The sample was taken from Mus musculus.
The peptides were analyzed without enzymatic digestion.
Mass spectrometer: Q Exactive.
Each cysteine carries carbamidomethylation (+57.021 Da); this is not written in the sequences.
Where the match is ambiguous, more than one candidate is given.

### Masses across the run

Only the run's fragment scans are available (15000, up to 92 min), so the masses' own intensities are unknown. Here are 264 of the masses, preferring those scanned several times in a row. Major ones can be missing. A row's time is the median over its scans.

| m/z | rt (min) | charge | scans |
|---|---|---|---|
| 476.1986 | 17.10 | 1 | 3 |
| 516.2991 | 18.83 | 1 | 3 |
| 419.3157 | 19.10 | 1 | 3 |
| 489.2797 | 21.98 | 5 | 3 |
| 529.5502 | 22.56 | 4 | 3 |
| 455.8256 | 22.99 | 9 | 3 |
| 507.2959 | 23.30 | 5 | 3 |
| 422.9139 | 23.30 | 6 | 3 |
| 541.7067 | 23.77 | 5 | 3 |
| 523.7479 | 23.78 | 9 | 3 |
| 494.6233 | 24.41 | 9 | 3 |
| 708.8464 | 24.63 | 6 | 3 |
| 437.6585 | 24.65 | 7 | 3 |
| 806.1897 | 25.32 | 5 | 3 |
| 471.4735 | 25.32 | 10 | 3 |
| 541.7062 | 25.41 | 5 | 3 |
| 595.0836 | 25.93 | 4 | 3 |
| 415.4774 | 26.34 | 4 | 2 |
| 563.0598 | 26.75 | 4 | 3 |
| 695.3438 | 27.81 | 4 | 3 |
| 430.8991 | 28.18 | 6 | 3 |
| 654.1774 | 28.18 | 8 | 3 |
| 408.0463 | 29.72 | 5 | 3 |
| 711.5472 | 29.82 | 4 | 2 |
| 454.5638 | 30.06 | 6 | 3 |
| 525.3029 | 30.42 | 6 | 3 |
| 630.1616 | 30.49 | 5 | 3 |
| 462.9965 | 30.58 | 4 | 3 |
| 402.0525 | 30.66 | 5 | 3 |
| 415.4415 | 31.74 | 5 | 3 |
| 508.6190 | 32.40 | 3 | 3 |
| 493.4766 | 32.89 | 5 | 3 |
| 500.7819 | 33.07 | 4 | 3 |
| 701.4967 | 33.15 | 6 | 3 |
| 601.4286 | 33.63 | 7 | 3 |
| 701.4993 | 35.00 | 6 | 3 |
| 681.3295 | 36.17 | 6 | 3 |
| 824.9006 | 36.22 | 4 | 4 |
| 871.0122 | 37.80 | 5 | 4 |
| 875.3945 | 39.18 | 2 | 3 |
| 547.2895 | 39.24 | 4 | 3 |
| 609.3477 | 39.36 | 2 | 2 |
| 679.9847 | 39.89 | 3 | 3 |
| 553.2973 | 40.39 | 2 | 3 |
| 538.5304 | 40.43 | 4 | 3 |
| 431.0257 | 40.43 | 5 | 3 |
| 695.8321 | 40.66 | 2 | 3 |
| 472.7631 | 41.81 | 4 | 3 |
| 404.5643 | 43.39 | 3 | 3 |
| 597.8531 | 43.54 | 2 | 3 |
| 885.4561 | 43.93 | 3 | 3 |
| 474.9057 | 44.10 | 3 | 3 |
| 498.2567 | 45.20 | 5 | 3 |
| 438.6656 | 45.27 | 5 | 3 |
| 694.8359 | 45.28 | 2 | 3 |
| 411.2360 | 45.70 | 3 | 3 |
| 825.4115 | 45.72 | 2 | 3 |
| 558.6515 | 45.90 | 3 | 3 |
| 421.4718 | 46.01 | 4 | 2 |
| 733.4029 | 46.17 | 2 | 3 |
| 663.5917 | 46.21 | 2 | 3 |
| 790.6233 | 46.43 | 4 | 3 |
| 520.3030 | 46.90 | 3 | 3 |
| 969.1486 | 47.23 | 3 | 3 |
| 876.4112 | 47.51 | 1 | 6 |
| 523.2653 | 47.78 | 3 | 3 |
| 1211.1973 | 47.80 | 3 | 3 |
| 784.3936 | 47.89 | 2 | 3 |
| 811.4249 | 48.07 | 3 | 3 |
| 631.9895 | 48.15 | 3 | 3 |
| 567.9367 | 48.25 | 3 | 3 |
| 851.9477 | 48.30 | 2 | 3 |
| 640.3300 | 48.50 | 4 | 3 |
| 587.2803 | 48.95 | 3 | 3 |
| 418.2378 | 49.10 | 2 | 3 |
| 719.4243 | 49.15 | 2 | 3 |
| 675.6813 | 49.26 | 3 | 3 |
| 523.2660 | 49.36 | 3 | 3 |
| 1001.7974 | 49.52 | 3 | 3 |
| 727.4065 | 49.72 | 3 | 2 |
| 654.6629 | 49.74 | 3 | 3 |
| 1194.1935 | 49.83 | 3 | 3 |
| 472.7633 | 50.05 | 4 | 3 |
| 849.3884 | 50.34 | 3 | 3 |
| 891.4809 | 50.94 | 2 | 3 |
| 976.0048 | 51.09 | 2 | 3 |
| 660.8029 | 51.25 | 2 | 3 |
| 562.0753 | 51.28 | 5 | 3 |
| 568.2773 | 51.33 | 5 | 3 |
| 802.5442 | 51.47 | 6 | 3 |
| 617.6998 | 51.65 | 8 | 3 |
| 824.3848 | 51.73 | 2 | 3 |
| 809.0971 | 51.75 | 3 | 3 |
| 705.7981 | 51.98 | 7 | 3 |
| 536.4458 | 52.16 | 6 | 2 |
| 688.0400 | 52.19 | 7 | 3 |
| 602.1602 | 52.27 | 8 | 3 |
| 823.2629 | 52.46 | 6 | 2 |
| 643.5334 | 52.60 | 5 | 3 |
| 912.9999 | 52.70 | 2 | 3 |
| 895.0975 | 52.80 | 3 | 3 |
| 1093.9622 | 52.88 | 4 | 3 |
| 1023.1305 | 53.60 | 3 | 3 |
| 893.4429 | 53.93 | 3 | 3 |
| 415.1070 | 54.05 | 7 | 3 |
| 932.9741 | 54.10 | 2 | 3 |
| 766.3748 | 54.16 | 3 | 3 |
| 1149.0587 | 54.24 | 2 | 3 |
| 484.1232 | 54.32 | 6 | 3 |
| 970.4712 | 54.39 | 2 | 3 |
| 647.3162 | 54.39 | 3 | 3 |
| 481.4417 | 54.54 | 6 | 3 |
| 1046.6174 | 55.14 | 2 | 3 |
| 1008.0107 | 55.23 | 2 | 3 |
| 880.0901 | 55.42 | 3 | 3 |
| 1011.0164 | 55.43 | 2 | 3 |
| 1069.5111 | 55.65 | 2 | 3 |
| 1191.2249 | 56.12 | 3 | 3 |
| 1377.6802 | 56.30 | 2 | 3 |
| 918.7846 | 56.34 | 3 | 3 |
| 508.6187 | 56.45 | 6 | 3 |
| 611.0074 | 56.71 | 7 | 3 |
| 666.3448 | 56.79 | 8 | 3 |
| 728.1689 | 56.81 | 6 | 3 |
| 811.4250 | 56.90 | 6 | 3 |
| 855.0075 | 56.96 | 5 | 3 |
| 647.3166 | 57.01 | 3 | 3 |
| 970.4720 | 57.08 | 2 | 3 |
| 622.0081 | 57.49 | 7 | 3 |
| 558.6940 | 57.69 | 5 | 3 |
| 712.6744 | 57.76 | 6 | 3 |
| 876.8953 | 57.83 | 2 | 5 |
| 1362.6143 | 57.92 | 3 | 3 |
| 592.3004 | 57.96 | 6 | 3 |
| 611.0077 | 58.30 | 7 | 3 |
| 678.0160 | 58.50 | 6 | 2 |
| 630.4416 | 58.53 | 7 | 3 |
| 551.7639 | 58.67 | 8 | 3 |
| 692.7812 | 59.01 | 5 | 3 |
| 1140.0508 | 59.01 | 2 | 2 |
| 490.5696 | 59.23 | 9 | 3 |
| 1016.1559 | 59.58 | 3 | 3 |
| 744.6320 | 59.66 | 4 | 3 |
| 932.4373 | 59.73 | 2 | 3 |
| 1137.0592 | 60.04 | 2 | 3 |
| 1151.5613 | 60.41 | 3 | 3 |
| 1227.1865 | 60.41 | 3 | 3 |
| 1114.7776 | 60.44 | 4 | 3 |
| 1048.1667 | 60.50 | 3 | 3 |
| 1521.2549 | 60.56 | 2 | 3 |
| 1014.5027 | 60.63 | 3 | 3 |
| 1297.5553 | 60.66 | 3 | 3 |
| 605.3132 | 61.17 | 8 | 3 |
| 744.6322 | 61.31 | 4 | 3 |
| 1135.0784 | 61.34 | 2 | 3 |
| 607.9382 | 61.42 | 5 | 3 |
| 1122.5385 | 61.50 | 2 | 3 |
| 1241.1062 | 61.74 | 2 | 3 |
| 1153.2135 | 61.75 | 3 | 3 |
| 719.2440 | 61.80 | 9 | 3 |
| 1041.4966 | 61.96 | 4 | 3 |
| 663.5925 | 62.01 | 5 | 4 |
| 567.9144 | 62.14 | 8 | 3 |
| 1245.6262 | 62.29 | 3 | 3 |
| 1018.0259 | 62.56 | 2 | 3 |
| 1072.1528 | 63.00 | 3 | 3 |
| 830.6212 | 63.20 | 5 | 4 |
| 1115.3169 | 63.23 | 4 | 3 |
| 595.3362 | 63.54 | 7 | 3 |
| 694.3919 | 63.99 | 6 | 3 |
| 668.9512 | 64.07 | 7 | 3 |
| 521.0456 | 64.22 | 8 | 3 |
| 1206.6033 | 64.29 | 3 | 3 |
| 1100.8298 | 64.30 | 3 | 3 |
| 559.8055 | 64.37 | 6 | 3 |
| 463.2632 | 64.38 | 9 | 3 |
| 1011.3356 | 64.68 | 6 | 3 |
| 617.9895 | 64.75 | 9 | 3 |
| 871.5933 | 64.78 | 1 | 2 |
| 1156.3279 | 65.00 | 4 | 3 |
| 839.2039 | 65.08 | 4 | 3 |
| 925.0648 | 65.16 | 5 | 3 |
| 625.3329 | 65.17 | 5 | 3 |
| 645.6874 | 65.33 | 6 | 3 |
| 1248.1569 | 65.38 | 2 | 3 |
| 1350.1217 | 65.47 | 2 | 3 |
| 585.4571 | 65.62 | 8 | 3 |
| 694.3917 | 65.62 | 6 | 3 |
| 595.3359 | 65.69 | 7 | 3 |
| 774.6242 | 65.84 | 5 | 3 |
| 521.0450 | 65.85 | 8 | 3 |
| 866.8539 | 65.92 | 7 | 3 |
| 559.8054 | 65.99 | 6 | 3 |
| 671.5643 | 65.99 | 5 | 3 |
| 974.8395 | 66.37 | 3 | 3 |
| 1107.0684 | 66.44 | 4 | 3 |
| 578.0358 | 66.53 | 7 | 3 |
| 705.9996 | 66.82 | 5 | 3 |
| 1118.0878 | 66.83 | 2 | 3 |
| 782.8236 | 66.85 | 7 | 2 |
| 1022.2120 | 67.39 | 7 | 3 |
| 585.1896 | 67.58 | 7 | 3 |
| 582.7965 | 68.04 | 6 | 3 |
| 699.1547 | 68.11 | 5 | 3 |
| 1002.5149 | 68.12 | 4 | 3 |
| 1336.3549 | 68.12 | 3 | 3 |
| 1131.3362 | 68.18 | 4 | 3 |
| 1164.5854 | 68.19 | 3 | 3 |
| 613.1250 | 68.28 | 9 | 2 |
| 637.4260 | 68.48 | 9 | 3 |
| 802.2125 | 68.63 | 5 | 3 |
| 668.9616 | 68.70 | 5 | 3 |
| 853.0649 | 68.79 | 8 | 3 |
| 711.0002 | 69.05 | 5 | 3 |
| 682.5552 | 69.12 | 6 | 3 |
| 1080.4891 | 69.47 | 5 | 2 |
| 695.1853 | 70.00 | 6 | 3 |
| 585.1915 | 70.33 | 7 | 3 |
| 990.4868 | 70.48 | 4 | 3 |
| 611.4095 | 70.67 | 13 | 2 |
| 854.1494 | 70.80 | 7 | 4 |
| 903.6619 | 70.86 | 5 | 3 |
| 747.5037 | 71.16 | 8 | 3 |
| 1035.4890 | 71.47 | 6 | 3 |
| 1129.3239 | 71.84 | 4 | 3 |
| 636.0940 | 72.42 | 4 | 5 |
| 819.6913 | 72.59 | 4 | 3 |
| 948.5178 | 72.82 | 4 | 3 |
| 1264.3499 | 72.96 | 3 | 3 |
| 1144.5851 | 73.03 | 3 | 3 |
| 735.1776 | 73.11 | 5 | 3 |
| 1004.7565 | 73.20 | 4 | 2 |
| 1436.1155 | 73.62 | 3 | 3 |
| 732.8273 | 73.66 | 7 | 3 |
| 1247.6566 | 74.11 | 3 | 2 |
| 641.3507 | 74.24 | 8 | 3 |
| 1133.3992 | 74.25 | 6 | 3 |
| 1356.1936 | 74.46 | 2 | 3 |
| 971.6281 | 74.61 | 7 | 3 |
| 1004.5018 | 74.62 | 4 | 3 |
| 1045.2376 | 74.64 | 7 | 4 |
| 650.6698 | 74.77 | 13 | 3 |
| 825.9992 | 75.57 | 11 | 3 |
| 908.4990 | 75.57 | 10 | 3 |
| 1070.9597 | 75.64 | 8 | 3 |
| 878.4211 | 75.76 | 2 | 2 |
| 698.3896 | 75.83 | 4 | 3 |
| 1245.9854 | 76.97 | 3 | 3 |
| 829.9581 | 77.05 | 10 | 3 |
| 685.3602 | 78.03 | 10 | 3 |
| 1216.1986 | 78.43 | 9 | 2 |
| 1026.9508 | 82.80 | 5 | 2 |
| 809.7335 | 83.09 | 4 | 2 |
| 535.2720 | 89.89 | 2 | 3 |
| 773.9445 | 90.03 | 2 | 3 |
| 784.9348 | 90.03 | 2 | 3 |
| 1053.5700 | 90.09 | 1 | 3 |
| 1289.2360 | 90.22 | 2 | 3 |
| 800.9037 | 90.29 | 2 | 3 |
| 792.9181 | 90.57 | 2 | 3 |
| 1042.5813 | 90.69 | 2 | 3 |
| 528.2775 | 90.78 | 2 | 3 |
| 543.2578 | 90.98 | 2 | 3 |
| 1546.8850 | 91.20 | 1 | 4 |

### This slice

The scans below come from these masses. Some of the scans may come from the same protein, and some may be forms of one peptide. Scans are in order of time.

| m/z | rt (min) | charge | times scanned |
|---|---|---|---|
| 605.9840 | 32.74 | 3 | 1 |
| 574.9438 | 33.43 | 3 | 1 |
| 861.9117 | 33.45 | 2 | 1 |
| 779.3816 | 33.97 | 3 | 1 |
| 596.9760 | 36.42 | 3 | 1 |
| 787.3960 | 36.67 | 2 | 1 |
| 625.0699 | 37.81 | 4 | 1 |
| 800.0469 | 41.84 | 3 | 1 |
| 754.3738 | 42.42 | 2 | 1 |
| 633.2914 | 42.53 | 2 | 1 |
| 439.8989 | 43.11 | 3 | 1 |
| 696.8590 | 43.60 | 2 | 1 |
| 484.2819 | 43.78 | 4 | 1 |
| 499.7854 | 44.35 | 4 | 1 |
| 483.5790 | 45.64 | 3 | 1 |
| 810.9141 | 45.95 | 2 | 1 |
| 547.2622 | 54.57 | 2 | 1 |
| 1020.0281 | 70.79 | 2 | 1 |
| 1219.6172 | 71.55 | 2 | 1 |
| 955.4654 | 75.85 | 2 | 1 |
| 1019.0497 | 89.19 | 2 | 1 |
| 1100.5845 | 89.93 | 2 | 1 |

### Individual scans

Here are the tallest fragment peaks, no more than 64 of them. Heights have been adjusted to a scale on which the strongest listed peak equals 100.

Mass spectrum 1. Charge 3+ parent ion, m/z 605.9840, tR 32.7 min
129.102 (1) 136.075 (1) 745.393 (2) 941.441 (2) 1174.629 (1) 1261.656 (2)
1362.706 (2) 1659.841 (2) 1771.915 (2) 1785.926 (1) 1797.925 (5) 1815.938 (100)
Putative peptide: [Gln->pyro-Glu]-QVSRTSGGAGGLGSLRSSR (low)
Peak assignments: [(745.393, "y7-NH3"), (941.441, "b11"), (1174.629, "y13"), (1261.656, "y14"), (1362.706, "y15"), (1815.938, "prec")]

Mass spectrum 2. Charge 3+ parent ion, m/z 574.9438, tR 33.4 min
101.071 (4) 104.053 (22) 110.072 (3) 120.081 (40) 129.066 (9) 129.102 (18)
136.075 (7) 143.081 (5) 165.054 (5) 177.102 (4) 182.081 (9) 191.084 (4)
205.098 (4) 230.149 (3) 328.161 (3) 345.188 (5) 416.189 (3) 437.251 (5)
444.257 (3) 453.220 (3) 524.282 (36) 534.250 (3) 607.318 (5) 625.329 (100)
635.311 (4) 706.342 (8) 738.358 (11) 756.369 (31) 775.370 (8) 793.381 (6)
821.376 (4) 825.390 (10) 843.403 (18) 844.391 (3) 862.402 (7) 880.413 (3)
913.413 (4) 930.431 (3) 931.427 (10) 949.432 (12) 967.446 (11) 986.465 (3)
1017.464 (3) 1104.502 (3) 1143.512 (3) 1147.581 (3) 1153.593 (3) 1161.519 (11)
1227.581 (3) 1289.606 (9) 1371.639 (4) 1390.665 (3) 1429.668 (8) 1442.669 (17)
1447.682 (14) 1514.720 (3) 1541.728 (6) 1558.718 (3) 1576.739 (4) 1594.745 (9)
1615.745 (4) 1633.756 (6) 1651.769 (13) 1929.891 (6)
Putative peptide: AGFGTKGSSSSMTSRVY (very high)
Peak assignments: [(101.071, "a2"), (104.053, "imm. M"), (120.081, "imm. F"), (129.066, "b2"), (136.075, "imm. Y"), (177.102, "int GF-CO"), (182.081, "y1"), (205.098, "int GF"), (230.149, "int TK"), (345.188, "int TSR"), (416.189, "b5-H2O"), (437.251, "y3"), (444.257, "int TSRV"), (524.282, "y4"), (607.318, "y5-H2O"), (625.329, "y5"), (706.342, "b8"), (738.358, "y6-H2O"), (756.369, "y6"), (775.370, "b9-H2O"), (793.381, "b9"), (825.390, "y7-H2O"), (843.403, "y7"), (862.402, "b10-H2O"), (880.413, "b10"), (913.413, "y8-NH3"), (930.431, "y8"), (949.432, "b11-H2O"), (967.446, "b11"), (1017.464, "y9"), (1104.502, "y10"), (1143.512, "y11-H2O"), (1161.519, "y11"), (1289.606, "y12"), (1390.665, "y13"), (1429.668, "y14-H2O"), (1442.669, "b15"), (1447.682, "y14"), (1541.728, "b16"), (1576.739, "y15-H2O"), (1594.745, "y15"), (1633.756, "y16-H2O"), (1651.769, "y16")]

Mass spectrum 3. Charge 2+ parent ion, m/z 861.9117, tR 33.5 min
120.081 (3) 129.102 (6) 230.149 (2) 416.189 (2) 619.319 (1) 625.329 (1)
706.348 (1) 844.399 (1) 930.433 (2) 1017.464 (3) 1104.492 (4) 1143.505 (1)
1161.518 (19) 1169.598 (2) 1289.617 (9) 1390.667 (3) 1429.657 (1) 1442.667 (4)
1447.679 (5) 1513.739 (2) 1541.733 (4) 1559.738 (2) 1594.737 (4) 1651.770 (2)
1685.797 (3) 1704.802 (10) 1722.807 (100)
Same neutral mass as scan 2, in a different charge state and at about the same time. The peaks in common include scan 2's y9, y10, y11, y12, y13, y14, y15 and y16.
Putative peptide: AGFGTKGSSSSMTSRVY (very high)
Peak assignments: [(120.081, "imm. F"), (416.189, "b5-H2O"), (619.319, "b7"), (625.329, "y5"), (706.348, "b8"), (930.433, "y8"), (1017.464, "y9"), (1104.492, "y10"), (1143.505, "y11-H2O"), (1161.518, "y11"), (1289.617, "y12"), (1390.667, "y13"), (1442.667, "b15"), (1447.679, "y14"), (1513.739, "a16"), (1541.733, "b16"), (1594.737, "y15"), (1651.770, "y16"), (1722.807, "prec")]

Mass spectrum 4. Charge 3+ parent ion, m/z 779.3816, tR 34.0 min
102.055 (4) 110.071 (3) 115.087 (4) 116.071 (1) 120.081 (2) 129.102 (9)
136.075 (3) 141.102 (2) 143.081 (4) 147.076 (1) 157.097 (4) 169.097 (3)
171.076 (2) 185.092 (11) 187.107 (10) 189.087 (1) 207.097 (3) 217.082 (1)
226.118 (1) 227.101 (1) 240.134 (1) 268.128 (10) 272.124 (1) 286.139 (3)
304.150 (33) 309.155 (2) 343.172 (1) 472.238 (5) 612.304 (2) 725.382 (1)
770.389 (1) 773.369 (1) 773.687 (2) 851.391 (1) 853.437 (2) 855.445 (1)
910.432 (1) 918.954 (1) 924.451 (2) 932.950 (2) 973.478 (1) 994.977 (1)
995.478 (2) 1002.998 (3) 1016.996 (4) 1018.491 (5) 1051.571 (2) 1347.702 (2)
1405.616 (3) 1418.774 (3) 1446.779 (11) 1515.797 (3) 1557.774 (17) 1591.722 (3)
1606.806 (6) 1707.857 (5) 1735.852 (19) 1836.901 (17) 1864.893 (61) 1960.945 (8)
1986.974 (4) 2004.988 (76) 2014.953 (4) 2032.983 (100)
Putative peptide: GREPTAPVSRPAAGVCEEPAPST (high)
Peak assignments: [(102.055, "y1-H2O"), (115.087, "int AA-CO"), (129.102, "int GV-CO"), (141.102, "int AP-CO"), (143.081, "int AA"), (157.097, "int GV"), (169.097, "int AP"), (185.092, "int PS"), (187.107, "int VS"), (189.087, "y2-H2O"), (207.097, "y2"), (227.101, "int EP"), (240.134, "int PAA"), (286.139, "y3-H2O"), (304.150, "y3"), (343.172, "b3"), (472.238, "y5"), (612.304, "b6"), (773.369, "prec-H2O+++"), (932.950, "b18++"), (1016.996, "b20++"), (1051.571, "b10"), (1347.702, "b14"), (1446.779, "b15"), (1606.806, "b16"), (1707.857, "a17"), (1735.852, "b17"), (1836.901, "a18"), (1864.893, "b18"), (2004.988, "a20"), (2032.983, "b20")]

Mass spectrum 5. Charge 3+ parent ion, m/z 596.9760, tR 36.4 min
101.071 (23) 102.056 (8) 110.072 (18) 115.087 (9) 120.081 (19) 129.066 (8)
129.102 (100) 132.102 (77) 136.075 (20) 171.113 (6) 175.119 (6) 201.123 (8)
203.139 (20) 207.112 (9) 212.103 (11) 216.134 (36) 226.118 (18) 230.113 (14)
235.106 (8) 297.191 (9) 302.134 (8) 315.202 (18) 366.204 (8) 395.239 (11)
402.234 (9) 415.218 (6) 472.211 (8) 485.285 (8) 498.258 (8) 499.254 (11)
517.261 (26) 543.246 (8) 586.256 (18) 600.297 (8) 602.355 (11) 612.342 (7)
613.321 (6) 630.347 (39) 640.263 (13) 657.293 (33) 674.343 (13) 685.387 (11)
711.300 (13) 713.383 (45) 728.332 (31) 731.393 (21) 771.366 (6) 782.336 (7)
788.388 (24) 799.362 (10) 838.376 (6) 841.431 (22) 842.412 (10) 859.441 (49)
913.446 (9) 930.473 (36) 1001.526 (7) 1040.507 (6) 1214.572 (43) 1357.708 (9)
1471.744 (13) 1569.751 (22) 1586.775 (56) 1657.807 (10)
Putative peptide: SKVSDLTQAANKNNDAL (very high)
Peak assignments: [(101.071, "imm. Q"), (132.102, "y1"), (203.139, "y2"), (212.103, "int TQ-H2O"), (216.134, "b2"), (230.113, "int TQ"), (297.191, "b3-H2O"), (302.134, "int VSD"), (315.202, "b3"), (366.204, "b7++"), (402.234, "b4"), (415.218, "int VSDL"), (472.211, "int KNND"), (499.254, "b5-H2O"), (517.261, "b5"), (613.321, "b6-NH3"), (630.347, "b6"), (674.343, "y6"), (713.383, "b7-H2O"), (731.393, "b7"), (771.366, "y7-NH3"), (788.388, "y7"), (1001.526, "b10"), (1040.507, "y10-H2O"), (1357.708, "b13"), (1471.744, "b14"), (1569.751, "b15-NH3"), (1586.775, "b15"), (1657.807, "b16")]

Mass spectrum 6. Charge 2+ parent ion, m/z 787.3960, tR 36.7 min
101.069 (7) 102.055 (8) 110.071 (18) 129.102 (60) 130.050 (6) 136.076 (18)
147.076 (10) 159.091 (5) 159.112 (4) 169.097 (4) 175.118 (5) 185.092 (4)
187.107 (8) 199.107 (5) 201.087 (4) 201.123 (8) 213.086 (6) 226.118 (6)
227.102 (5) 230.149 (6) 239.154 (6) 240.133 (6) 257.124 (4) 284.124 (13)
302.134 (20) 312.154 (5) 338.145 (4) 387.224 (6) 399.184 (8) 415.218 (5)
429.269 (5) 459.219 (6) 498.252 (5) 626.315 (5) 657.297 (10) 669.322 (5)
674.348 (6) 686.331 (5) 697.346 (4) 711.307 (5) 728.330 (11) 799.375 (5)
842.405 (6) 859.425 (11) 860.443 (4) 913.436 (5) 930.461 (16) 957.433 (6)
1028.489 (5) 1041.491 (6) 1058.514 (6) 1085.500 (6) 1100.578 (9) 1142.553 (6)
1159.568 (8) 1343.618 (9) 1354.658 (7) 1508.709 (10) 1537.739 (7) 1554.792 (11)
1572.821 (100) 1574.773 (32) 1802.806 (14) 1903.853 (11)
Relative to scan 5, this peptide measures about 215.13 Da lighter. Recurring here: that scan's y6. Shifted by that mass: scan 5's b4 to 187.107 (b2 here), b5 to 302.134 (b3 here), b6 to 415.218 (b4 here).
Putative peptide: VSDLTQAANKNNDAL (very high)
Peak assignments: [(101.069, "imm. Q"), (159.112, "a2"), (169.097, "b2-H2O"), (187.107, "b2"), (257.124, "int AAN"), (284.124, "b3-H2O"), (302.134, "b3"), (387.224, "a4"), (415.218, "b4"), (498.252, "b5-H2O"), (626.315, "b6-H2O"), (674.348, "y6"), (686.331, "b13++"), (697.346, "b7-H2O"), (842.405, "y8-NH3"), (859.425, "y8"), (913.436, "y9-NH3"), (930.461, "y9"), (1041.491, "y10-NH3"), (1058.514, "y10"), (1159.568, "y11")]

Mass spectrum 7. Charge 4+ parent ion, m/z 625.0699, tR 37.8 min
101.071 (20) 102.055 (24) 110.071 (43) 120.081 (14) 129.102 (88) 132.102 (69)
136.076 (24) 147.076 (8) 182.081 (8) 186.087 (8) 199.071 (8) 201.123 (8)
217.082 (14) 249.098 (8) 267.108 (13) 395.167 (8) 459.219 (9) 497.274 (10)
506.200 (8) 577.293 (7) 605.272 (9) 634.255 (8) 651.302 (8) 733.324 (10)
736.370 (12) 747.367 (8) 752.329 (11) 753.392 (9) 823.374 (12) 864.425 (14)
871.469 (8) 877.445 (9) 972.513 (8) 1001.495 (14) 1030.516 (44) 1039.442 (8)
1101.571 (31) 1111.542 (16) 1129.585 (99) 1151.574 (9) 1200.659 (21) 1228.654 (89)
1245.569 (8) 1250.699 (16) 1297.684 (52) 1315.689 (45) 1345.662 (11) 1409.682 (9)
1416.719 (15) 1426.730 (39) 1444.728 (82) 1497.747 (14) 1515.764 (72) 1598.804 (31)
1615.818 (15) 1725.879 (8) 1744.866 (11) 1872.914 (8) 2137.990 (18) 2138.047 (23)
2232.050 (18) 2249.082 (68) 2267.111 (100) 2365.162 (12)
Putative peptide: KTIETRDGEVVSEATQQQHEVL (very high)
Peak assignments: [(101.071, "imm. Q"), (102.055, "imm. E"), (110.071, "imm. H"), (132.102, "y1"), (199.071, "int SE-H2O"), (217.082, "int SE"), (249.098, "int HE-H2O"), (267.108, "int HE"), (395.167, "int QHE"), (497.274, "y4"), (736.370, "y6-NH3"), (753.392, "y6"), (864.425, "y7-NH3"), (1030.516, "b9"), (1129.585, "b10"), (1200.659, "a11"), (1228.654, "b11"), (1297.684, "b12-H2O"), (1315.689, "b12"), (1426.730, "b13-H2O"), (1444.728, "b13"), (1497.747, "b14-H2O"), (1515.764, "b14"), (1598.804, "b15-H2O"), (1744.866, "b16"), (1872.914, "b17"), (2137.990, "y19-NH3"), (2138.047, "b19"), (2249.082, "b20-H2O"), (2267.111, "b20")]

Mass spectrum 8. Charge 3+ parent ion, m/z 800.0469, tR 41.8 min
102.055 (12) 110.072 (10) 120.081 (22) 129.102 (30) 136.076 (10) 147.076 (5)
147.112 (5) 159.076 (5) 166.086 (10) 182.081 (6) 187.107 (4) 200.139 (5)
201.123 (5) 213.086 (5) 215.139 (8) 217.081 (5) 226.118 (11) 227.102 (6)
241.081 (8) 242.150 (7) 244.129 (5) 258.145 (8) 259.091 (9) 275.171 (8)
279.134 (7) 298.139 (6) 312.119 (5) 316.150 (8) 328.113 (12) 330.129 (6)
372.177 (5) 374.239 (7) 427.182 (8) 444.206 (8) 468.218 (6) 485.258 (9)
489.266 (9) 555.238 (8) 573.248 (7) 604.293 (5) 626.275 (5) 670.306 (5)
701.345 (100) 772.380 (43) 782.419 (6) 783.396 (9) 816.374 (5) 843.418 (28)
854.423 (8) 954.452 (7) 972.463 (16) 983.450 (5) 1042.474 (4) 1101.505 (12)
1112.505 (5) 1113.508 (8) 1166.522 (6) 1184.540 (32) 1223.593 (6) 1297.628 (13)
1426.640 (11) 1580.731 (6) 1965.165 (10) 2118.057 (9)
Putative peptide: SDIQEDKPEAALEEAAPDDVQK (very high)
Peak assignments: [(102.055, "imm. E"), (129.102, "y1-H2O"), (147.112, "y1"), (213.086, "int PD"), (227.102, "int PE"), (241.081, "int EE-H2O"), (242.150, "int IQ"), (244.129, "int DK"), (258.145, "y2-NH3"), (259.091, "int EE"), (275.171, "y2"), (298.139, "b3-H2O"), (312.119, "int EEA-H2O"), (316.150, "b3"), (328.113, "int PDD"), (330.129, "int EEA"), (372.177, "int LEE"), (374.239, "y3"), (427.182, "b4-NH3"), (444.206, "b4"), (489.266, "y4"), (555.238, "b5-H2O"), (573.248, "b5"), (604.293, "y5"), (701.345, "y6"), (772.380, "y7"), (816.374, "b7"), (843.418, "y8"), (954.452, "y9-H2O"), (972.463, "y9"), (1042.474, "b9"), (1101.505, "y10"), (1113.508, "b10"), (1166.522, "b11-H2O"), (1184.540, "b11"), (1297.628, "b12")]

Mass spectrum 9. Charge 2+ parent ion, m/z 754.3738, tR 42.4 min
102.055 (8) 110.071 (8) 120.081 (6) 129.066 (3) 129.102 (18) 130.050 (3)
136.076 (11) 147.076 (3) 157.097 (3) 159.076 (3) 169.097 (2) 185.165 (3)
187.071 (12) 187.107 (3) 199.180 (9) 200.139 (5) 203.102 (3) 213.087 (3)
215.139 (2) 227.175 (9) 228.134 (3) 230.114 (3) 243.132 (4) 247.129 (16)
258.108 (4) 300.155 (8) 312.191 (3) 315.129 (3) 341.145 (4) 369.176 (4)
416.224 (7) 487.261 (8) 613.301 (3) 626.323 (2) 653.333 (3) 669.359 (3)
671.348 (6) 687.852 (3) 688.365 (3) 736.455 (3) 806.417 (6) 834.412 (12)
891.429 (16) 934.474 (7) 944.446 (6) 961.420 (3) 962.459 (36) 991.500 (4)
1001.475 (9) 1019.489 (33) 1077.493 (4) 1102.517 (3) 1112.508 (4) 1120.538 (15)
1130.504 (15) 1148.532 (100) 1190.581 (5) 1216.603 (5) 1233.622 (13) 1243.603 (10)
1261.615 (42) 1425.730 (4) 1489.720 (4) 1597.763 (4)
Putative peptide: GTTRAPSYGAGELLD (very high)
Peak assignments: [(102.055, "imm. E"), (129.066, "int GA"), (136.076, "imm. Y"), (159.076, "b2"), (169.097, "int AP"), (187.071, "int GE"), (199.180, "int LL-CO"), (203.102, "int TT"), (215.139, "int EL-CO"), (227.175, "int LL"), (243.132, "int EL"), (247.129, "y2"), (258.108, "int AGE"), (300.155, "int GEL"), (315.129, "int GAGE"), (416.224, "b4"), (487.261, "b5"), (653.333, "b7-H2O"), (671.348, "b7"), (687.852, "b14++"), (806.417, "a8"), (834.412, "b8"), (891.429, "b9"), (934.474, "a10"), (962.459, "b10"), (991.500, "a11"), (1001.475, "b11-H2O"), (1019.489, "b11"), (1120.538, "a12"), (1148.532, "b12"), (1233.622, "a13"), (1243.603, "b13-H2O"), (1261.615, "b13")]

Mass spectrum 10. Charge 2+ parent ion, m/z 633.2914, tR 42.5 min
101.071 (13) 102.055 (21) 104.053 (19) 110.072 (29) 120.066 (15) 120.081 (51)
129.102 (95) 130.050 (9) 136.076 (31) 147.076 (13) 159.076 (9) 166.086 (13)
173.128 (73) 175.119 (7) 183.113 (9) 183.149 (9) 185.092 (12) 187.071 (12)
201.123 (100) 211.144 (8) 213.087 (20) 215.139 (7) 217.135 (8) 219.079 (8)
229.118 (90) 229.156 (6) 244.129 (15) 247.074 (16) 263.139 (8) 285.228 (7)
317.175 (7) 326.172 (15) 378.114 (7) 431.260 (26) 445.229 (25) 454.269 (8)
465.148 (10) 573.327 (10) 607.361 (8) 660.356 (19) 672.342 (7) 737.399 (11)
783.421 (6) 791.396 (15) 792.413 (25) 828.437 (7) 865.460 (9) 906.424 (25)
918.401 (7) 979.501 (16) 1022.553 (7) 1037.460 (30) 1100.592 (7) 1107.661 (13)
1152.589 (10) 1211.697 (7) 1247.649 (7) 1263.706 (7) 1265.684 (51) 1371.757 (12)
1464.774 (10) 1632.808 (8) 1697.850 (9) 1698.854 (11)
Putative peptide: VEMDMSKPDLT (very high)
Peak assignments: [(102.055, "y1-H2O"), (104.053, "imm. M"), (120.066, "y1"), (201.123, "a2"), (215.139, "y2-H2O"), (229.118, "b2"), (326.172, "int PDL"), (378.114, "int MDM"), (445.229, "y4"), (454.269, "int KPDL"), (465.148, "int MDMS"), (573.327, "y5"), (660.356, "y6"), (791.396, "y7"), (906.424, "y8"), (918.401, "b8"), (1037.460, "y9")]

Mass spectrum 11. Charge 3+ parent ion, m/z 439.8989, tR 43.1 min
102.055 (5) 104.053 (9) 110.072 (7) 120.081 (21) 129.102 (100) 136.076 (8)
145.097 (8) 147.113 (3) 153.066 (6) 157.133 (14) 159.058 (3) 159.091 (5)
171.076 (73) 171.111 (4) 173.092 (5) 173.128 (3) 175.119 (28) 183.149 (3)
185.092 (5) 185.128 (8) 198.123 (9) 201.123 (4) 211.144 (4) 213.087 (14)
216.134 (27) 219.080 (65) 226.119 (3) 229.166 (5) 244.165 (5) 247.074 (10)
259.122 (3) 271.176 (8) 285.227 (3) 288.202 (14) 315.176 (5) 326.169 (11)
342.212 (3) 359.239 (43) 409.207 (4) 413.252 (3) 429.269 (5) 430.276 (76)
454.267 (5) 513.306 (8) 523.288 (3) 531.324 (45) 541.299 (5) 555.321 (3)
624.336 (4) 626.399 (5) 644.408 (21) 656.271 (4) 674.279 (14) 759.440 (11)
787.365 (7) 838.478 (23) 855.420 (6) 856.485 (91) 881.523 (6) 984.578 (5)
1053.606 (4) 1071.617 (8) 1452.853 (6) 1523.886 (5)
Putative peptide: DMSKPDLTAALR (very high)
Peak assignments: [(104.053, "imm. M"), (145.097, "int TA-CO"), (157.133, "int AL-CO"), (173.092, "int TA"), (175.119, "y1"), (185.092, "int PD-CO"), (185.128, "int AL"), (198.123, "int SK-H2O"), (213.087, "int PD"), (216.134, "int SK"), (219.080, "a2"), (247.074, "b2"), (271.176, "y2-NH3"), (288.202, "y2"), (326.169, "int PDL"), (342.212, "y3-NH3"), (359.239, "y3"), (413.252, "y4-NH3"), (430.276, "y4"), (454.267, "int KPDL"), (531.324, "y5"), (626.399, "y6-H2O"), (644.408, "y6"), (656.271, "b6-H2O"), (674.279, "b6"), (759.440, "y7"), (787.365, "b7"), (838.478, "y8-H2O"), (856.485, "y8"), (984.578, "y9"), (1053.606, "y10-H2O"), (1071.617, "y10")]

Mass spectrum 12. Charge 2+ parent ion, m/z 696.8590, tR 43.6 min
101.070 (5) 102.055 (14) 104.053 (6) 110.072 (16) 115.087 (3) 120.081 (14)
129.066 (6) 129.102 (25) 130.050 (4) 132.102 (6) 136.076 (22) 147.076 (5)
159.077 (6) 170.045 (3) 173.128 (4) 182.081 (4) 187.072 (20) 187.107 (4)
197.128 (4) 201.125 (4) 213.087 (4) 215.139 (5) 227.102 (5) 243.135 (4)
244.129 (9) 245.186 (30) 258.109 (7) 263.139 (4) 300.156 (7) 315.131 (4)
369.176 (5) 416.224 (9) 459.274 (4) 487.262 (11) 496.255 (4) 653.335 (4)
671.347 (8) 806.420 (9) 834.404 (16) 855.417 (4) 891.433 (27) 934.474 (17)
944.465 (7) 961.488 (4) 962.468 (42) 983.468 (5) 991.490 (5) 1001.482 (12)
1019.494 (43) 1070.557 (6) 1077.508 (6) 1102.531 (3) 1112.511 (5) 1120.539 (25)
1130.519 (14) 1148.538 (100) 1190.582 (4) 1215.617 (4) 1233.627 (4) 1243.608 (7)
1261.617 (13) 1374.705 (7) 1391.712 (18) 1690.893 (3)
Against scan 9, the neutral mass is about 115.03 Da lighter. Recurring here: that scan's b5, b7, b8, b9, b10, b11, b12 and b13. Moved by the same mass: scan 9's y2 to 132.102 (y1 here).
Putative peptide: GTTRAPSYGAGELL (very high)
Peak assignments: [(101.070, "int GA-CO"), (102.055, "imm. E"), (129.066, "int GA"), (132.102, "y1"), (136.076, "imm. Y"), (159.077, "b2"), (187.072, "int GE"), (215.139, "int EL-CO"), (243.135, "int EL"), (245.186, "y2"), (258.109, "int AGE"), (300.156, "int GEL"), (315.131, "int GAGE"), (416.224, "b4"), (487.262, "b5"), (653.335, "b7-H2O"), (671.347, "b7"), (806.420, "a8"), (834.404, "b8"), (891.433, "b9"), (934.474, "a10"), (944.465, "b10-H2O"), (962.468, "b10"), (991.490, "a11"), (1001.482, "b11-H2O"), (1019.494, "b11"), (1120.539, "a12"), (1130.519, "b12-H2O"), (1148.538, "b12"), (1233.627, "a13"), (1243.608, "b13-H2O"), (1261.617, "b13")]

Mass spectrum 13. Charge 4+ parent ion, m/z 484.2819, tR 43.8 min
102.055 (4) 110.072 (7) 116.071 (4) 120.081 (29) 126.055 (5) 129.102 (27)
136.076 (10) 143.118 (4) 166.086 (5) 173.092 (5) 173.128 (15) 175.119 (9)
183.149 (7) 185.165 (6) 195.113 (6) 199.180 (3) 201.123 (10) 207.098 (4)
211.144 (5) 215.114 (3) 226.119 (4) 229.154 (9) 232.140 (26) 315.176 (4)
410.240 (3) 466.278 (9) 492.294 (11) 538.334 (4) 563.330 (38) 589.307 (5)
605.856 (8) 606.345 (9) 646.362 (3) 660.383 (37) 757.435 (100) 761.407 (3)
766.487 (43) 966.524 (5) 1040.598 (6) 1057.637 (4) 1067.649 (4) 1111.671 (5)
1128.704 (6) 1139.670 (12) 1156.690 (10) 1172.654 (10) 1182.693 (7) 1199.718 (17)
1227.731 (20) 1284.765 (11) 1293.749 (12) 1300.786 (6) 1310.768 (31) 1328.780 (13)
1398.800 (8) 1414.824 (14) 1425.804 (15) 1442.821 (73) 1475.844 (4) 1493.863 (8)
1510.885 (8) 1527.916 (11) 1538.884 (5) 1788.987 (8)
Putative peptide: KDFQRRILVATNLFGR (high)
Peak assignments: [(120.081, "imm. F"), (175.119, "y1"), (215.114, "y2-NH3"), (226.119, "b2-H2O"), (232.140, "y2"), (492.294, "y4"), (589.307, "y5-NH3"), (605.856, "b10-NH3++"), (1040.598, "b8-NH3"), (1128.704, "a9"), (1139.670, "b9-NH3"), (1156.690, "b9"), (1227.731, "b10"), (1300.786, "a11"), (1310.768, "b11-H2O"), (1328.780, "b11"), (1414.824, "a12"), (1425.804, "b12-NH3"), (1442.821, "b12"), (1538.884, "b13-NH3"), (1788.987, "y15-NH3")]

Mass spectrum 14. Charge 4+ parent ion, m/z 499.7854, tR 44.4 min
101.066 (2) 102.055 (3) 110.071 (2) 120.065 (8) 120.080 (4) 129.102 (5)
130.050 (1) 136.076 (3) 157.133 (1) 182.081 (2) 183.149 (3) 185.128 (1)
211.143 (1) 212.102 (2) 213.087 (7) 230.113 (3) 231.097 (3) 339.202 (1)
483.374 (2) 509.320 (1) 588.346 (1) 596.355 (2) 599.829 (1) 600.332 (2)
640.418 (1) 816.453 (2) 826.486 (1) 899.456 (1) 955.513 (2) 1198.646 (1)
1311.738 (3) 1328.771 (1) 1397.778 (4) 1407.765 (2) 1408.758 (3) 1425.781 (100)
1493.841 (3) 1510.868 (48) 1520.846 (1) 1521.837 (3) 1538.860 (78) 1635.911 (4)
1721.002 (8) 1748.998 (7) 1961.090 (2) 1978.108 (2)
Putative peptide: RKLLEGEESRINLPIQT (very high)
Peak assignments: [(102.055, "y1-H2O"), (120.065, "y1"), (183.149, "int LP-CO"), (211.143, "int LP"), (230.113, "y2-H2O"), (231.097, "y2-NH3"), (339.202, "int PIQ"), (599.829, "b10++"), (600.332, "b10++ iso1"), (640.418, "b5"), (826.486, "b7"), (955.513, "b8"), (1198.646, "b10"), (1311.738, "b11"), (1397.778, "a12"), (1407.765, "b12-H2O"), (1408.758, "b12-NH3"), (1425.781, "b12"), (1510.868, "a13"), (1520.846, "b13-H2O"), (1521.837, "b13-NH3"), (1538.860, "b13"), (1635.911, "b14"), (1721.002, "a15"), (1748.998, "b15")]

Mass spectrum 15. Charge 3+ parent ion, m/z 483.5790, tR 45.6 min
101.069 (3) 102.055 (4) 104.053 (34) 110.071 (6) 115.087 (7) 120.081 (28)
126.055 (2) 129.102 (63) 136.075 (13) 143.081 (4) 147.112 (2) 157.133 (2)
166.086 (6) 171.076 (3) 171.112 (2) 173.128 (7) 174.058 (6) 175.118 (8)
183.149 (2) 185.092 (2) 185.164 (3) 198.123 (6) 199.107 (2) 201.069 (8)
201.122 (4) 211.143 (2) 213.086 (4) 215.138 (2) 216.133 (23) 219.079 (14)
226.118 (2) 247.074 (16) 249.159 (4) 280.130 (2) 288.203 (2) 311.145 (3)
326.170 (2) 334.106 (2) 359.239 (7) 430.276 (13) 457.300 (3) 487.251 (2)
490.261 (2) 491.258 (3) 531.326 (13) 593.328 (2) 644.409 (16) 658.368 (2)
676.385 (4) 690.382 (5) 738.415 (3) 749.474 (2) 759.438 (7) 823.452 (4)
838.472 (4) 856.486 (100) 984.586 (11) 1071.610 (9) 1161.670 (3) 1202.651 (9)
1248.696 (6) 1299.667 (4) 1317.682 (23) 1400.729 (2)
Compared with scan 11, this peptide measures about 131.04 Da heavier. The peaks in common include scan 11's y3, y4, y5, y6, y7, y8, y9 and y10.
Putative peptide: MDMSKPDLTAALR (very high)
Peak assignments: [(104.053, "imm. M"), (115.087, "int AA-CO"), (143.081, "int AA"), (175.118, "y1"), (185.092, "int PD-CO"), (198.123, "int SK-H2O"), (213.086, "int PD"), (215.138, "int LT"), (216.133, "int SK"), (219.079, "a2"), (247.074, "b2"), (288.203, "y2"), (326.170, "int PDL"), (334.106, "int DMS"), (359.239, "y3"), (430.276, "y4"), (531.326, "y5"), (644.409, "y6"), (759.438, "y7"), (838.472, "y8-H2O"), (856.486, "y8"), (984.586, "y9"), (1071.610, "y10"), (1202.651, "y11"), (1299.667, "y12-H2O"), (1317.682, "y12")]

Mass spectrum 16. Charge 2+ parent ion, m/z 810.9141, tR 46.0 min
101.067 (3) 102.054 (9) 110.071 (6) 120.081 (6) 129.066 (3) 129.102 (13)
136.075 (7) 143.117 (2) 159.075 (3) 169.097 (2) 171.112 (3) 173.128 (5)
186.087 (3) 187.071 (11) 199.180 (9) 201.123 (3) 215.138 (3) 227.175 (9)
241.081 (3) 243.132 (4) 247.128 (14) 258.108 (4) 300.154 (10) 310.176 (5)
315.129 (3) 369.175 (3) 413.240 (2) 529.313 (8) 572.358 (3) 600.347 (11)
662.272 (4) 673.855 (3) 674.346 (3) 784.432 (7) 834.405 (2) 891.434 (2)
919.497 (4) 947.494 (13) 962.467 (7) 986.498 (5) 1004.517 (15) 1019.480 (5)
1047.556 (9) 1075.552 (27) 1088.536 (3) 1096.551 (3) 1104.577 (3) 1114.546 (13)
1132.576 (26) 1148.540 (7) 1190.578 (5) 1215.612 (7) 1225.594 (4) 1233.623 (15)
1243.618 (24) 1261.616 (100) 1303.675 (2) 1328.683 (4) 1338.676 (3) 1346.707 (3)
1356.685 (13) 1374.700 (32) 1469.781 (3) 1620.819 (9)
Relative to scan 9, this peptide measures about 113.08 Da heavier. Shared peaks include that scan's y2. Shifted by that mass: scan 9's b4 to 529.313 (b5 here), b5 to 600.347 (b6 here), b7 to 784.432 (b8 here), b8 to 947.494 (b9 here), b9 to 1004.517 (b10 here).
Putative peptide: LGTTRAPSYGAGELLD (very high)
Peak assignments: [(102.054, "imm. E"), (129.066, "int GA"), (136.075, "imm. Y"), (143.117, "a2"), (159.075, "int GT"), (169.097, "int AP"), (171.112, "b2"), (186.087, "int GAG"), (187.071, "int GE"), (199.180, "int LL-CO"), (215.138, "int EL-CO"), (227.175, "int LL"), (243.132, "int EL"), (247.128, "y2"), (258.108, "int AGE"), (300.154, "int GEL"), (315.129, "int GAGE"), (413.240, "int GELL"), (529.313, "b5"), (600.347, "b6"), (784.432, "b8"), (919.497, "a9"), (947.494, "b9"), (986.498, "b10-H2O"), (1004.517, "b10"), (1047.556, "a11"), (1075.552, "b11"), (1104.577, "a12"), (1132.576, "b12"), (1233.623, "a13"), (1243.618, "b13-H2O"), (1261.616, "b13"), (1346.707, "a14"), (1356.685, "b14-H2O"), (1374.700, "b14"), (1469.781, "b15-H2O"), (1620.819, "prec")]

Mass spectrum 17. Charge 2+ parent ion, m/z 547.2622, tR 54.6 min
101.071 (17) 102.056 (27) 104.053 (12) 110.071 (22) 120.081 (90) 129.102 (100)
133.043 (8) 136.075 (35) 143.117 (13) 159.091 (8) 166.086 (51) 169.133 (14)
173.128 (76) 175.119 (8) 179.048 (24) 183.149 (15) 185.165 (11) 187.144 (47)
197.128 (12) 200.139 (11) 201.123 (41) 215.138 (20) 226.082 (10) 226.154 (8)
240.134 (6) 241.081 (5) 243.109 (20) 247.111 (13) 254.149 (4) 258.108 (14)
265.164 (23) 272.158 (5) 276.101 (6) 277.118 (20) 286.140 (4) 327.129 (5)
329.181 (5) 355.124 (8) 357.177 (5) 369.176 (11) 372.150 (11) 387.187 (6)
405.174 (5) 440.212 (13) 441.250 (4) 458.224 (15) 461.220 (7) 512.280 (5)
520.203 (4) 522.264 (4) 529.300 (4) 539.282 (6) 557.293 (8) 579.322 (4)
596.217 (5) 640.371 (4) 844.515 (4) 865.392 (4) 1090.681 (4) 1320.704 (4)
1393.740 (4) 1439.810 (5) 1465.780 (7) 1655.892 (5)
Putative peptide: SLADAVNQEF (very high)
Peak assignments: [(101.071, "imm. Q"), (102.056, "imm. E"), (120.081, "imm. F"), (166.086, "y1"), (173.128, "a2"), (201.123, "b2"), (254.149, "b3-H2O"), (258.108, "int ADA"), (272.158, "b3"), (277.118, "y2-H2O"), (286.140, "int DAV"), (357.177, "int ADAV"), (369.176, "b4-H2O"), (372.150, "int NQE"), (387.187, "b4"), (405.174, "y3-H2O"), (440.212, "b5-H2O"), (458.224, "b5"), (520.203, "y4-NH3"), (529.300, "a6"), (539.282, "b6-H2O"), (557.293, "b6")]

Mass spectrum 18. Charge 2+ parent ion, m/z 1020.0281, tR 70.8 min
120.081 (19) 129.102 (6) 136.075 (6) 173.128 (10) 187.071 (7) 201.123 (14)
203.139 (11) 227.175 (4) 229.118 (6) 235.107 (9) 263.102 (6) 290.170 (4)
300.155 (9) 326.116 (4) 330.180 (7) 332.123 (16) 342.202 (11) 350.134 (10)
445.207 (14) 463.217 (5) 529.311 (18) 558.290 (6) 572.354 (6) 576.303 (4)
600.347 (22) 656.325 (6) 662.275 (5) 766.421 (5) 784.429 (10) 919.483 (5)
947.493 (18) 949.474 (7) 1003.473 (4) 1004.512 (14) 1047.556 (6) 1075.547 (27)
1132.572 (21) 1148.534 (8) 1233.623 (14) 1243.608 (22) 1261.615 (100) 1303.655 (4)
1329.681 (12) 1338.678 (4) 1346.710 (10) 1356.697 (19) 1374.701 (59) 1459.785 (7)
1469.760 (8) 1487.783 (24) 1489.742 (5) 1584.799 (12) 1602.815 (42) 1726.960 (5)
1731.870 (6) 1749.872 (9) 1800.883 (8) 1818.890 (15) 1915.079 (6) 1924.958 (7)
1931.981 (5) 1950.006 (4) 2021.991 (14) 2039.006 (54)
Against scan 16, this peptide measures about 418.23 Da heavier. Shared peaks include that scan's b6, b8, b9, b10, b11, b12, b13 and b14.
Putative peptide: LGTTRAPSYGAGELLDFSLA (very high)
Peak assignments: [(120.081, "imm. F"), (136.075, "imm. Y"), (173.128, "int SL-CO"), (187.071, "int GE"), (201.123, "int SL"), (203.139, "y2"), (227.175, "int LL"), (229.118, "int LD"), (235.107, "int FS"), (263.102, "int DF"), (290.170, "y3"), (300.155, "int GEL"), (332.123, "int DFS-H2O"), (342.202, "int LLD"), (350.134, "int DFS"), (463.217, "int LDFS"), (529.311, "b5"), (572.354, "a6"), (600.347, "b6"), (766.421, "b8-H2O"), (784.429, "b8"), (947.493, "b9"), (1004.512, "b10"), (1047.556, "a11"), (1075.547, "b11"), (1132.572, "b12"), (1233.623, "a13"), (1243.608, "b13-H2O"), (1261.615, "b13"), (1346.710, "a14"), (1356.697, "b14-H2O"), (1374.701, "b14"), (1459.785, "a15"), (1469.760, "b15-H2O"), (1487.783, "b15"), (1584.799, "b16-H2O"), (1602.815, "b16"), (1731.870, "b17-H2O"), (1749.872, "b17"), (1818.890, "b18-H2O"), (1931.981, "b19-H2O"), (1950.006, "b19")]

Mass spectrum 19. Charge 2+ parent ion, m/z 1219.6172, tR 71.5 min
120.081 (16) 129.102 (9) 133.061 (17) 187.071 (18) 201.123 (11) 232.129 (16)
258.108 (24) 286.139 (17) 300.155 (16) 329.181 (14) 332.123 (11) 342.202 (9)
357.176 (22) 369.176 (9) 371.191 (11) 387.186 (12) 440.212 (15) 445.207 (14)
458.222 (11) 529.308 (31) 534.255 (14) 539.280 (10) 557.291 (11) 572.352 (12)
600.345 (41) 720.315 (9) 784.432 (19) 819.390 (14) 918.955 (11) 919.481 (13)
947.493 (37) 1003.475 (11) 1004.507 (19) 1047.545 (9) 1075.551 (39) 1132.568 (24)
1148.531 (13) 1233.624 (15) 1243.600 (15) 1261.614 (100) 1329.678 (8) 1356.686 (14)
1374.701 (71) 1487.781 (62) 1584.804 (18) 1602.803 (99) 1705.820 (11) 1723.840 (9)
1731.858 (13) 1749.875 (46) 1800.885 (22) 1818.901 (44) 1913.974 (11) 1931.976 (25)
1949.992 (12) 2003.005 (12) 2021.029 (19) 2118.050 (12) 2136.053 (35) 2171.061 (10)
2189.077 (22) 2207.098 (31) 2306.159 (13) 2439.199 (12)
Relative to scan 18, the neutral mass is about 399.18 Da heavier. Recurring here: scan 18's b11, b12, b13, b14, b15, b16, b17 and b19.
Putative peptide: LGTTRAPSYGAGELLDFSLADAVN (very high)
Peak assignments: [(120.081, "imm. F"), (133.061, "y1"), (187.071, "int GE"), (201.123, "int SL"), (232.129, "y2"), (258.108, "int AGE"), (286.139, "y3-NH3"), (300.155, "int GEL"), (342.202, "int LLD"), (357.176, "int ADAV"), (371.191, "int AGEL"), (387.186, "int SLAD"), (529.308, "b5"), (572.352, "a6"), (600.345, "b6"), (784.432, "b8"), (819.390, "y8-NH3"), (918.955, "b18++"), (947.493, "b9"), (1004.507, "b10"), (1075.551, "b11"), (1132.568, "b12"), (1233.624, "a13"), (1243.600, "b13-H2O"), (1261.614, "b13"), (1356.686, "b14-H2O"), (1374.701, "b14"), (1487.781, "b15"), (1584.804, "b16-H2O"), (1602.803, "b16"), (1731.858, "b17-H2O"), (1749.875, "b17"), (1818.901, "b18-H2O"), (1931.976, "b19-H2O"), (1949.992, "b19"), (2003.005, "b20-H2O"), (2021.029, "b20"), (2118.050, "b21-H2O"), (2136.053, "b21"), (2189.077, "b22-H2O"), (2207.098, "b22"), (2306.159, "b23")]

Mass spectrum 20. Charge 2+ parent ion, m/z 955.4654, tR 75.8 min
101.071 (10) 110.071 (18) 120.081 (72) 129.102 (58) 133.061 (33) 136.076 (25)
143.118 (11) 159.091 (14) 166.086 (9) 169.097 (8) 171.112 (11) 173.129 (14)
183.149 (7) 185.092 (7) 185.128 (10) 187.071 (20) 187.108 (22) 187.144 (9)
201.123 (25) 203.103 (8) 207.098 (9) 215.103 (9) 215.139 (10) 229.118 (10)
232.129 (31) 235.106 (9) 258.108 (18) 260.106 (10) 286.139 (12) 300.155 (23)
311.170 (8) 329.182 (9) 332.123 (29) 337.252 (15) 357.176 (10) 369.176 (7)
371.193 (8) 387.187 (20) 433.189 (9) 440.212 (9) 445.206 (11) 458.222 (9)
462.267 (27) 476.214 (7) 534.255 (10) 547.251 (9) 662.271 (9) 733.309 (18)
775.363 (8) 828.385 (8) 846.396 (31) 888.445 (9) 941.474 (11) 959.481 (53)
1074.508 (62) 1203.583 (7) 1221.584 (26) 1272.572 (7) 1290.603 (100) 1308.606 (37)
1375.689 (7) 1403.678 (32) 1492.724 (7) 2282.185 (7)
Against scan 19, this peptide measures about 528.30 Da lighter. Shared peaks include scan 19's y1 and y2. Shifted by that mass: that scan's b10 to 476.214 (b5 here), b11 to 547.251 (b6 here), b13 to 733.309 (b8 here), b14 to 846.396 (b9 here), b15 to 959.481 (b10 here).
Putative peptide: APSYGAGELLDFSLADAVN (very high)
Peak assignments: [(120.081, "imm. F"), (133.061, "y1"), (136.076, "imm. Y"), (143.118, "int AV-CO"), (169.097, "b2"), (171.112, "int AV"), (173.129, "int SL-CO"), (185.092, "int PS"), (185.128, "int LA"), (187.071, "int GE"), (201.123, "int SL"), (215.103, "y2-NH3"), (229.118, "int LD"), (232.129, "y2"), (235.106, "int FS"), (258.108, "int AGE"), (286.139, "y3-NH3"), (300.155, "int GEL"), (357.176, "int ADAV"), (371.193, "int AGEL"), (387.187, "int SLAD"), (476.214, "b5"), (547.251, "b6"), (733.309, "b8"), (828.385, "b9-H2O"), (846.396, "b9"), (941.474, "b10-H2O"), (959.481, "b10"), (1074.508, "b11"), (1221.584, "b12"), (1290.603, "b13-H2O"), (1308.606, "b13"), (1403.678, "b14-H2O"), (1492.724, "b15")]

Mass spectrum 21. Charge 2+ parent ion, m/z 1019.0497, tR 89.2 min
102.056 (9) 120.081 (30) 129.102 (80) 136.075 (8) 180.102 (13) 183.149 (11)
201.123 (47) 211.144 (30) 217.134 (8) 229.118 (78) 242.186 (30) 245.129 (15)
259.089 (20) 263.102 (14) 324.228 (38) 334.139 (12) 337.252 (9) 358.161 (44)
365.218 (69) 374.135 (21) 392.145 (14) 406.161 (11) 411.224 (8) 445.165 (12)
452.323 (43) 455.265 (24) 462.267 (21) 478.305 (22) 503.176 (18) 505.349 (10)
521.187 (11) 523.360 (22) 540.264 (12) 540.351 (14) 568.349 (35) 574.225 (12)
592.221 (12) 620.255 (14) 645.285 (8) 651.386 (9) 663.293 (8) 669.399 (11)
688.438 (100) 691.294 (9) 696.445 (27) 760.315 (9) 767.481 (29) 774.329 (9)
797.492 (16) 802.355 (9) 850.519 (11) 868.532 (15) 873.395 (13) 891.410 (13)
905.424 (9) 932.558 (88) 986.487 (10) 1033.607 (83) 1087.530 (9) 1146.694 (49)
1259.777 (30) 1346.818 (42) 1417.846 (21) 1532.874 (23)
Putative peptide: VEEFDASLLTPFPLLKAF (very high)
Peak assignments: [(102.056, "imm. E"), (120.081, "imm. F"), (183.149, "int PL-CO"), (201.123, "a2"), (211.144, "int PL"), (217.134, "int PF-CO"), (229.118, "b2"), (242.186, "int LK"), (245.129, "int PF"), (263.102, "int FD"), (324.228, "int PLL"), (334.139, "int FDA"), (358.161, "b3"), (365.218, "y3"), (374.135, "int EFD-H2O"), (392.145, "int EFD"), (406.161, "int EEF"), (452.323, "int PLLK"), (455.265, "int PFPL"), (478.305, "y4"), (521.187, "int EEFD"), (523.360, "int PLLKA"), (568.349, "int PFPLL"), (620.255, "b5"), (688.438, "y6"), (691.294, "b6"), (696.445, "int PFPLLK"), (760.315, "b7-H2O"), (873.395, "b8-H2O"), (891.410, "b8"), (932.558, "y8"), (986.487, "b9-H2O"), (1033.607, "y9"), (1087.530, "b10-H2O"), (1146.694, "y10"), (1259.777, "y11"), (1346.818, "y12"), (1417.846, "y13"), (1532.874, "y14")]

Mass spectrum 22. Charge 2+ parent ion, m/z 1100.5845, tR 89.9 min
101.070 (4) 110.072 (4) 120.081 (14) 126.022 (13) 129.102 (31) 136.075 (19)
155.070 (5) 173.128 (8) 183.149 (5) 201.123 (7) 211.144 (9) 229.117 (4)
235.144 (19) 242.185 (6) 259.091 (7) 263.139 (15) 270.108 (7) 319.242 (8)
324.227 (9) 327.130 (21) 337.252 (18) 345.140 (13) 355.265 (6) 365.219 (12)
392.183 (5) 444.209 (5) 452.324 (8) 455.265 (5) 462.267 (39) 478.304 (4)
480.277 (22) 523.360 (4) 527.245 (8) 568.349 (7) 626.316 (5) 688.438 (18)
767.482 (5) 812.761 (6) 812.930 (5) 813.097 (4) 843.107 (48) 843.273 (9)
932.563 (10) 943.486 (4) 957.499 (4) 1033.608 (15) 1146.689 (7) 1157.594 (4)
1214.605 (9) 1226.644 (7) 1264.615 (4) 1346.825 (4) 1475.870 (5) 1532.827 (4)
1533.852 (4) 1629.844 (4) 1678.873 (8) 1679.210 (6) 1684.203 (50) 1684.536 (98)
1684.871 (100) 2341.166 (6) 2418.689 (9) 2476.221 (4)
Relative to scan 21, the neutral mass is about 163.07 Da heavier. The peaks in common include that scan's y3, y4, y6, y8, y9, y10 and y12. Moved by the same mass: that scan's b2 to 392.183 (b3 here).
Putative peptide: YVEEFDASLLTPFPLLKAF (very high)
Peak assignments: [(120.081, "imm. F"), (136.075, "imm. Y"), (235.144, "a2"), (263.139, "b2"), (365.219, "y3"), (392.183, "b3"), (478.304, "y4"), (688.438, "y6"), (932.563, "y8"), (1033.608, "y9"), (1146.689, "y10"), (1346.825, "y12")]

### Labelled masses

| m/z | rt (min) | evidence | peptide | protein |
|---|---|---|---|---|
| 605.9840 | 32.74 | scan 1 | [Gln->pyro-Glu]-QVSRTSGGAGGLGSLRSSR (uncertain) | Des, if the peptide is right |
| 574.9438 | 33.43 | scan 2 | AGFGTKGSSSSMTSRVY | Des |
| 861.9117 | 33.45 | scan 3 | AGFGTKGSSSSMTSRVY | Des |
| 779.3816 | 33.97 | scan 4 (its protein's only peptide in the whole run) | GREPTAPVSRPAAGVCEEPAPST | Dbnl (rests on one peptide) |
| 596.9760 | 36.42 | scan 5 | SKVSDLTQAANKNNDAL | Des |
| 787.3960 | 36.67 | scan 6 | VSDLTQAANKNNDAL | Des |
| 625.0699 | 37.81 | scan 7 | KTIETRDGEVVSEATQQQHEVL | Des |
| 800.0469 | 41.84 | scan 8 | SDIQEDKPEAALEEAAPDDVQK | G3bp1 |
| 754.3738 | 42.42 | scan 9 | GTTRAPSYGAGELLD | Des |
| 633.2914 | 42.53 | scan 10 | VEMDMSKPDLT | Des |
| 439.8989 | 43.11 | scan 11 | DMSKPDLTAALR | Des |
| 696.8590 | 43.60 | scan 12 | GTTRAPSYGAGELL | Des |
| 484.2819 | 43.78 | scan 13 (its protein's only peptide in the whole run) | KDFQRRILVATNLFGR | Ddx39a (or a close relative) (rests on one peptide) |
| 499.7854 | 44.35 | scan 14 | RKLLEGEESRINLPIQT | Des |
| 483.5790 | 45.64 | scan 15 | MDMSKPDLTAALR | Des |
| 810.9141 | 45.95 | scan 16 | LGTTRAPSYGAGELLD | Des |
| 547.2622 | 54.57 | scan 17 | SLADAVNQEF | Des |
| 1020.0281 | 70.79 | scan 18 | LGTTRAPSYGAGELLDFSLA | Des |
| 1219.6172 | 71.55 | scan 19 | LGTTRAPSYGAGELLDFSLADAVN | Des |
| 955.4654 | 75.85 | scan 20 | APSYGAGELLDFSLADAVN | Des |
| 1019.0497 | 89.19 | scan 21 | VEEFDASLLTPFPLLKAF | Gsta1 |
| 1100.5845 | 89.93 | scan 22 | YVEEFDASLLTPFPLLKAF | Gsta1 |

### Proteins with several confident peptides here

- Scans 2, 3, 5, 6, 7, 9, 10, 11, 12, 14, 15, 16, 17, 18, 19 and 20: 15 peptides of Desmin (Des, P31001). These scans cover residues 38-54, 74-100, 260-274, 297-313, 405-421 and 448-469 of its 469 residues. Scan 1 may belong here too.
- Scans 21 and 22: 2 peptides of Glutathione S-transferase A1 (Gsta1, P13745). These scans cover residues 166-184 of its 223 residues.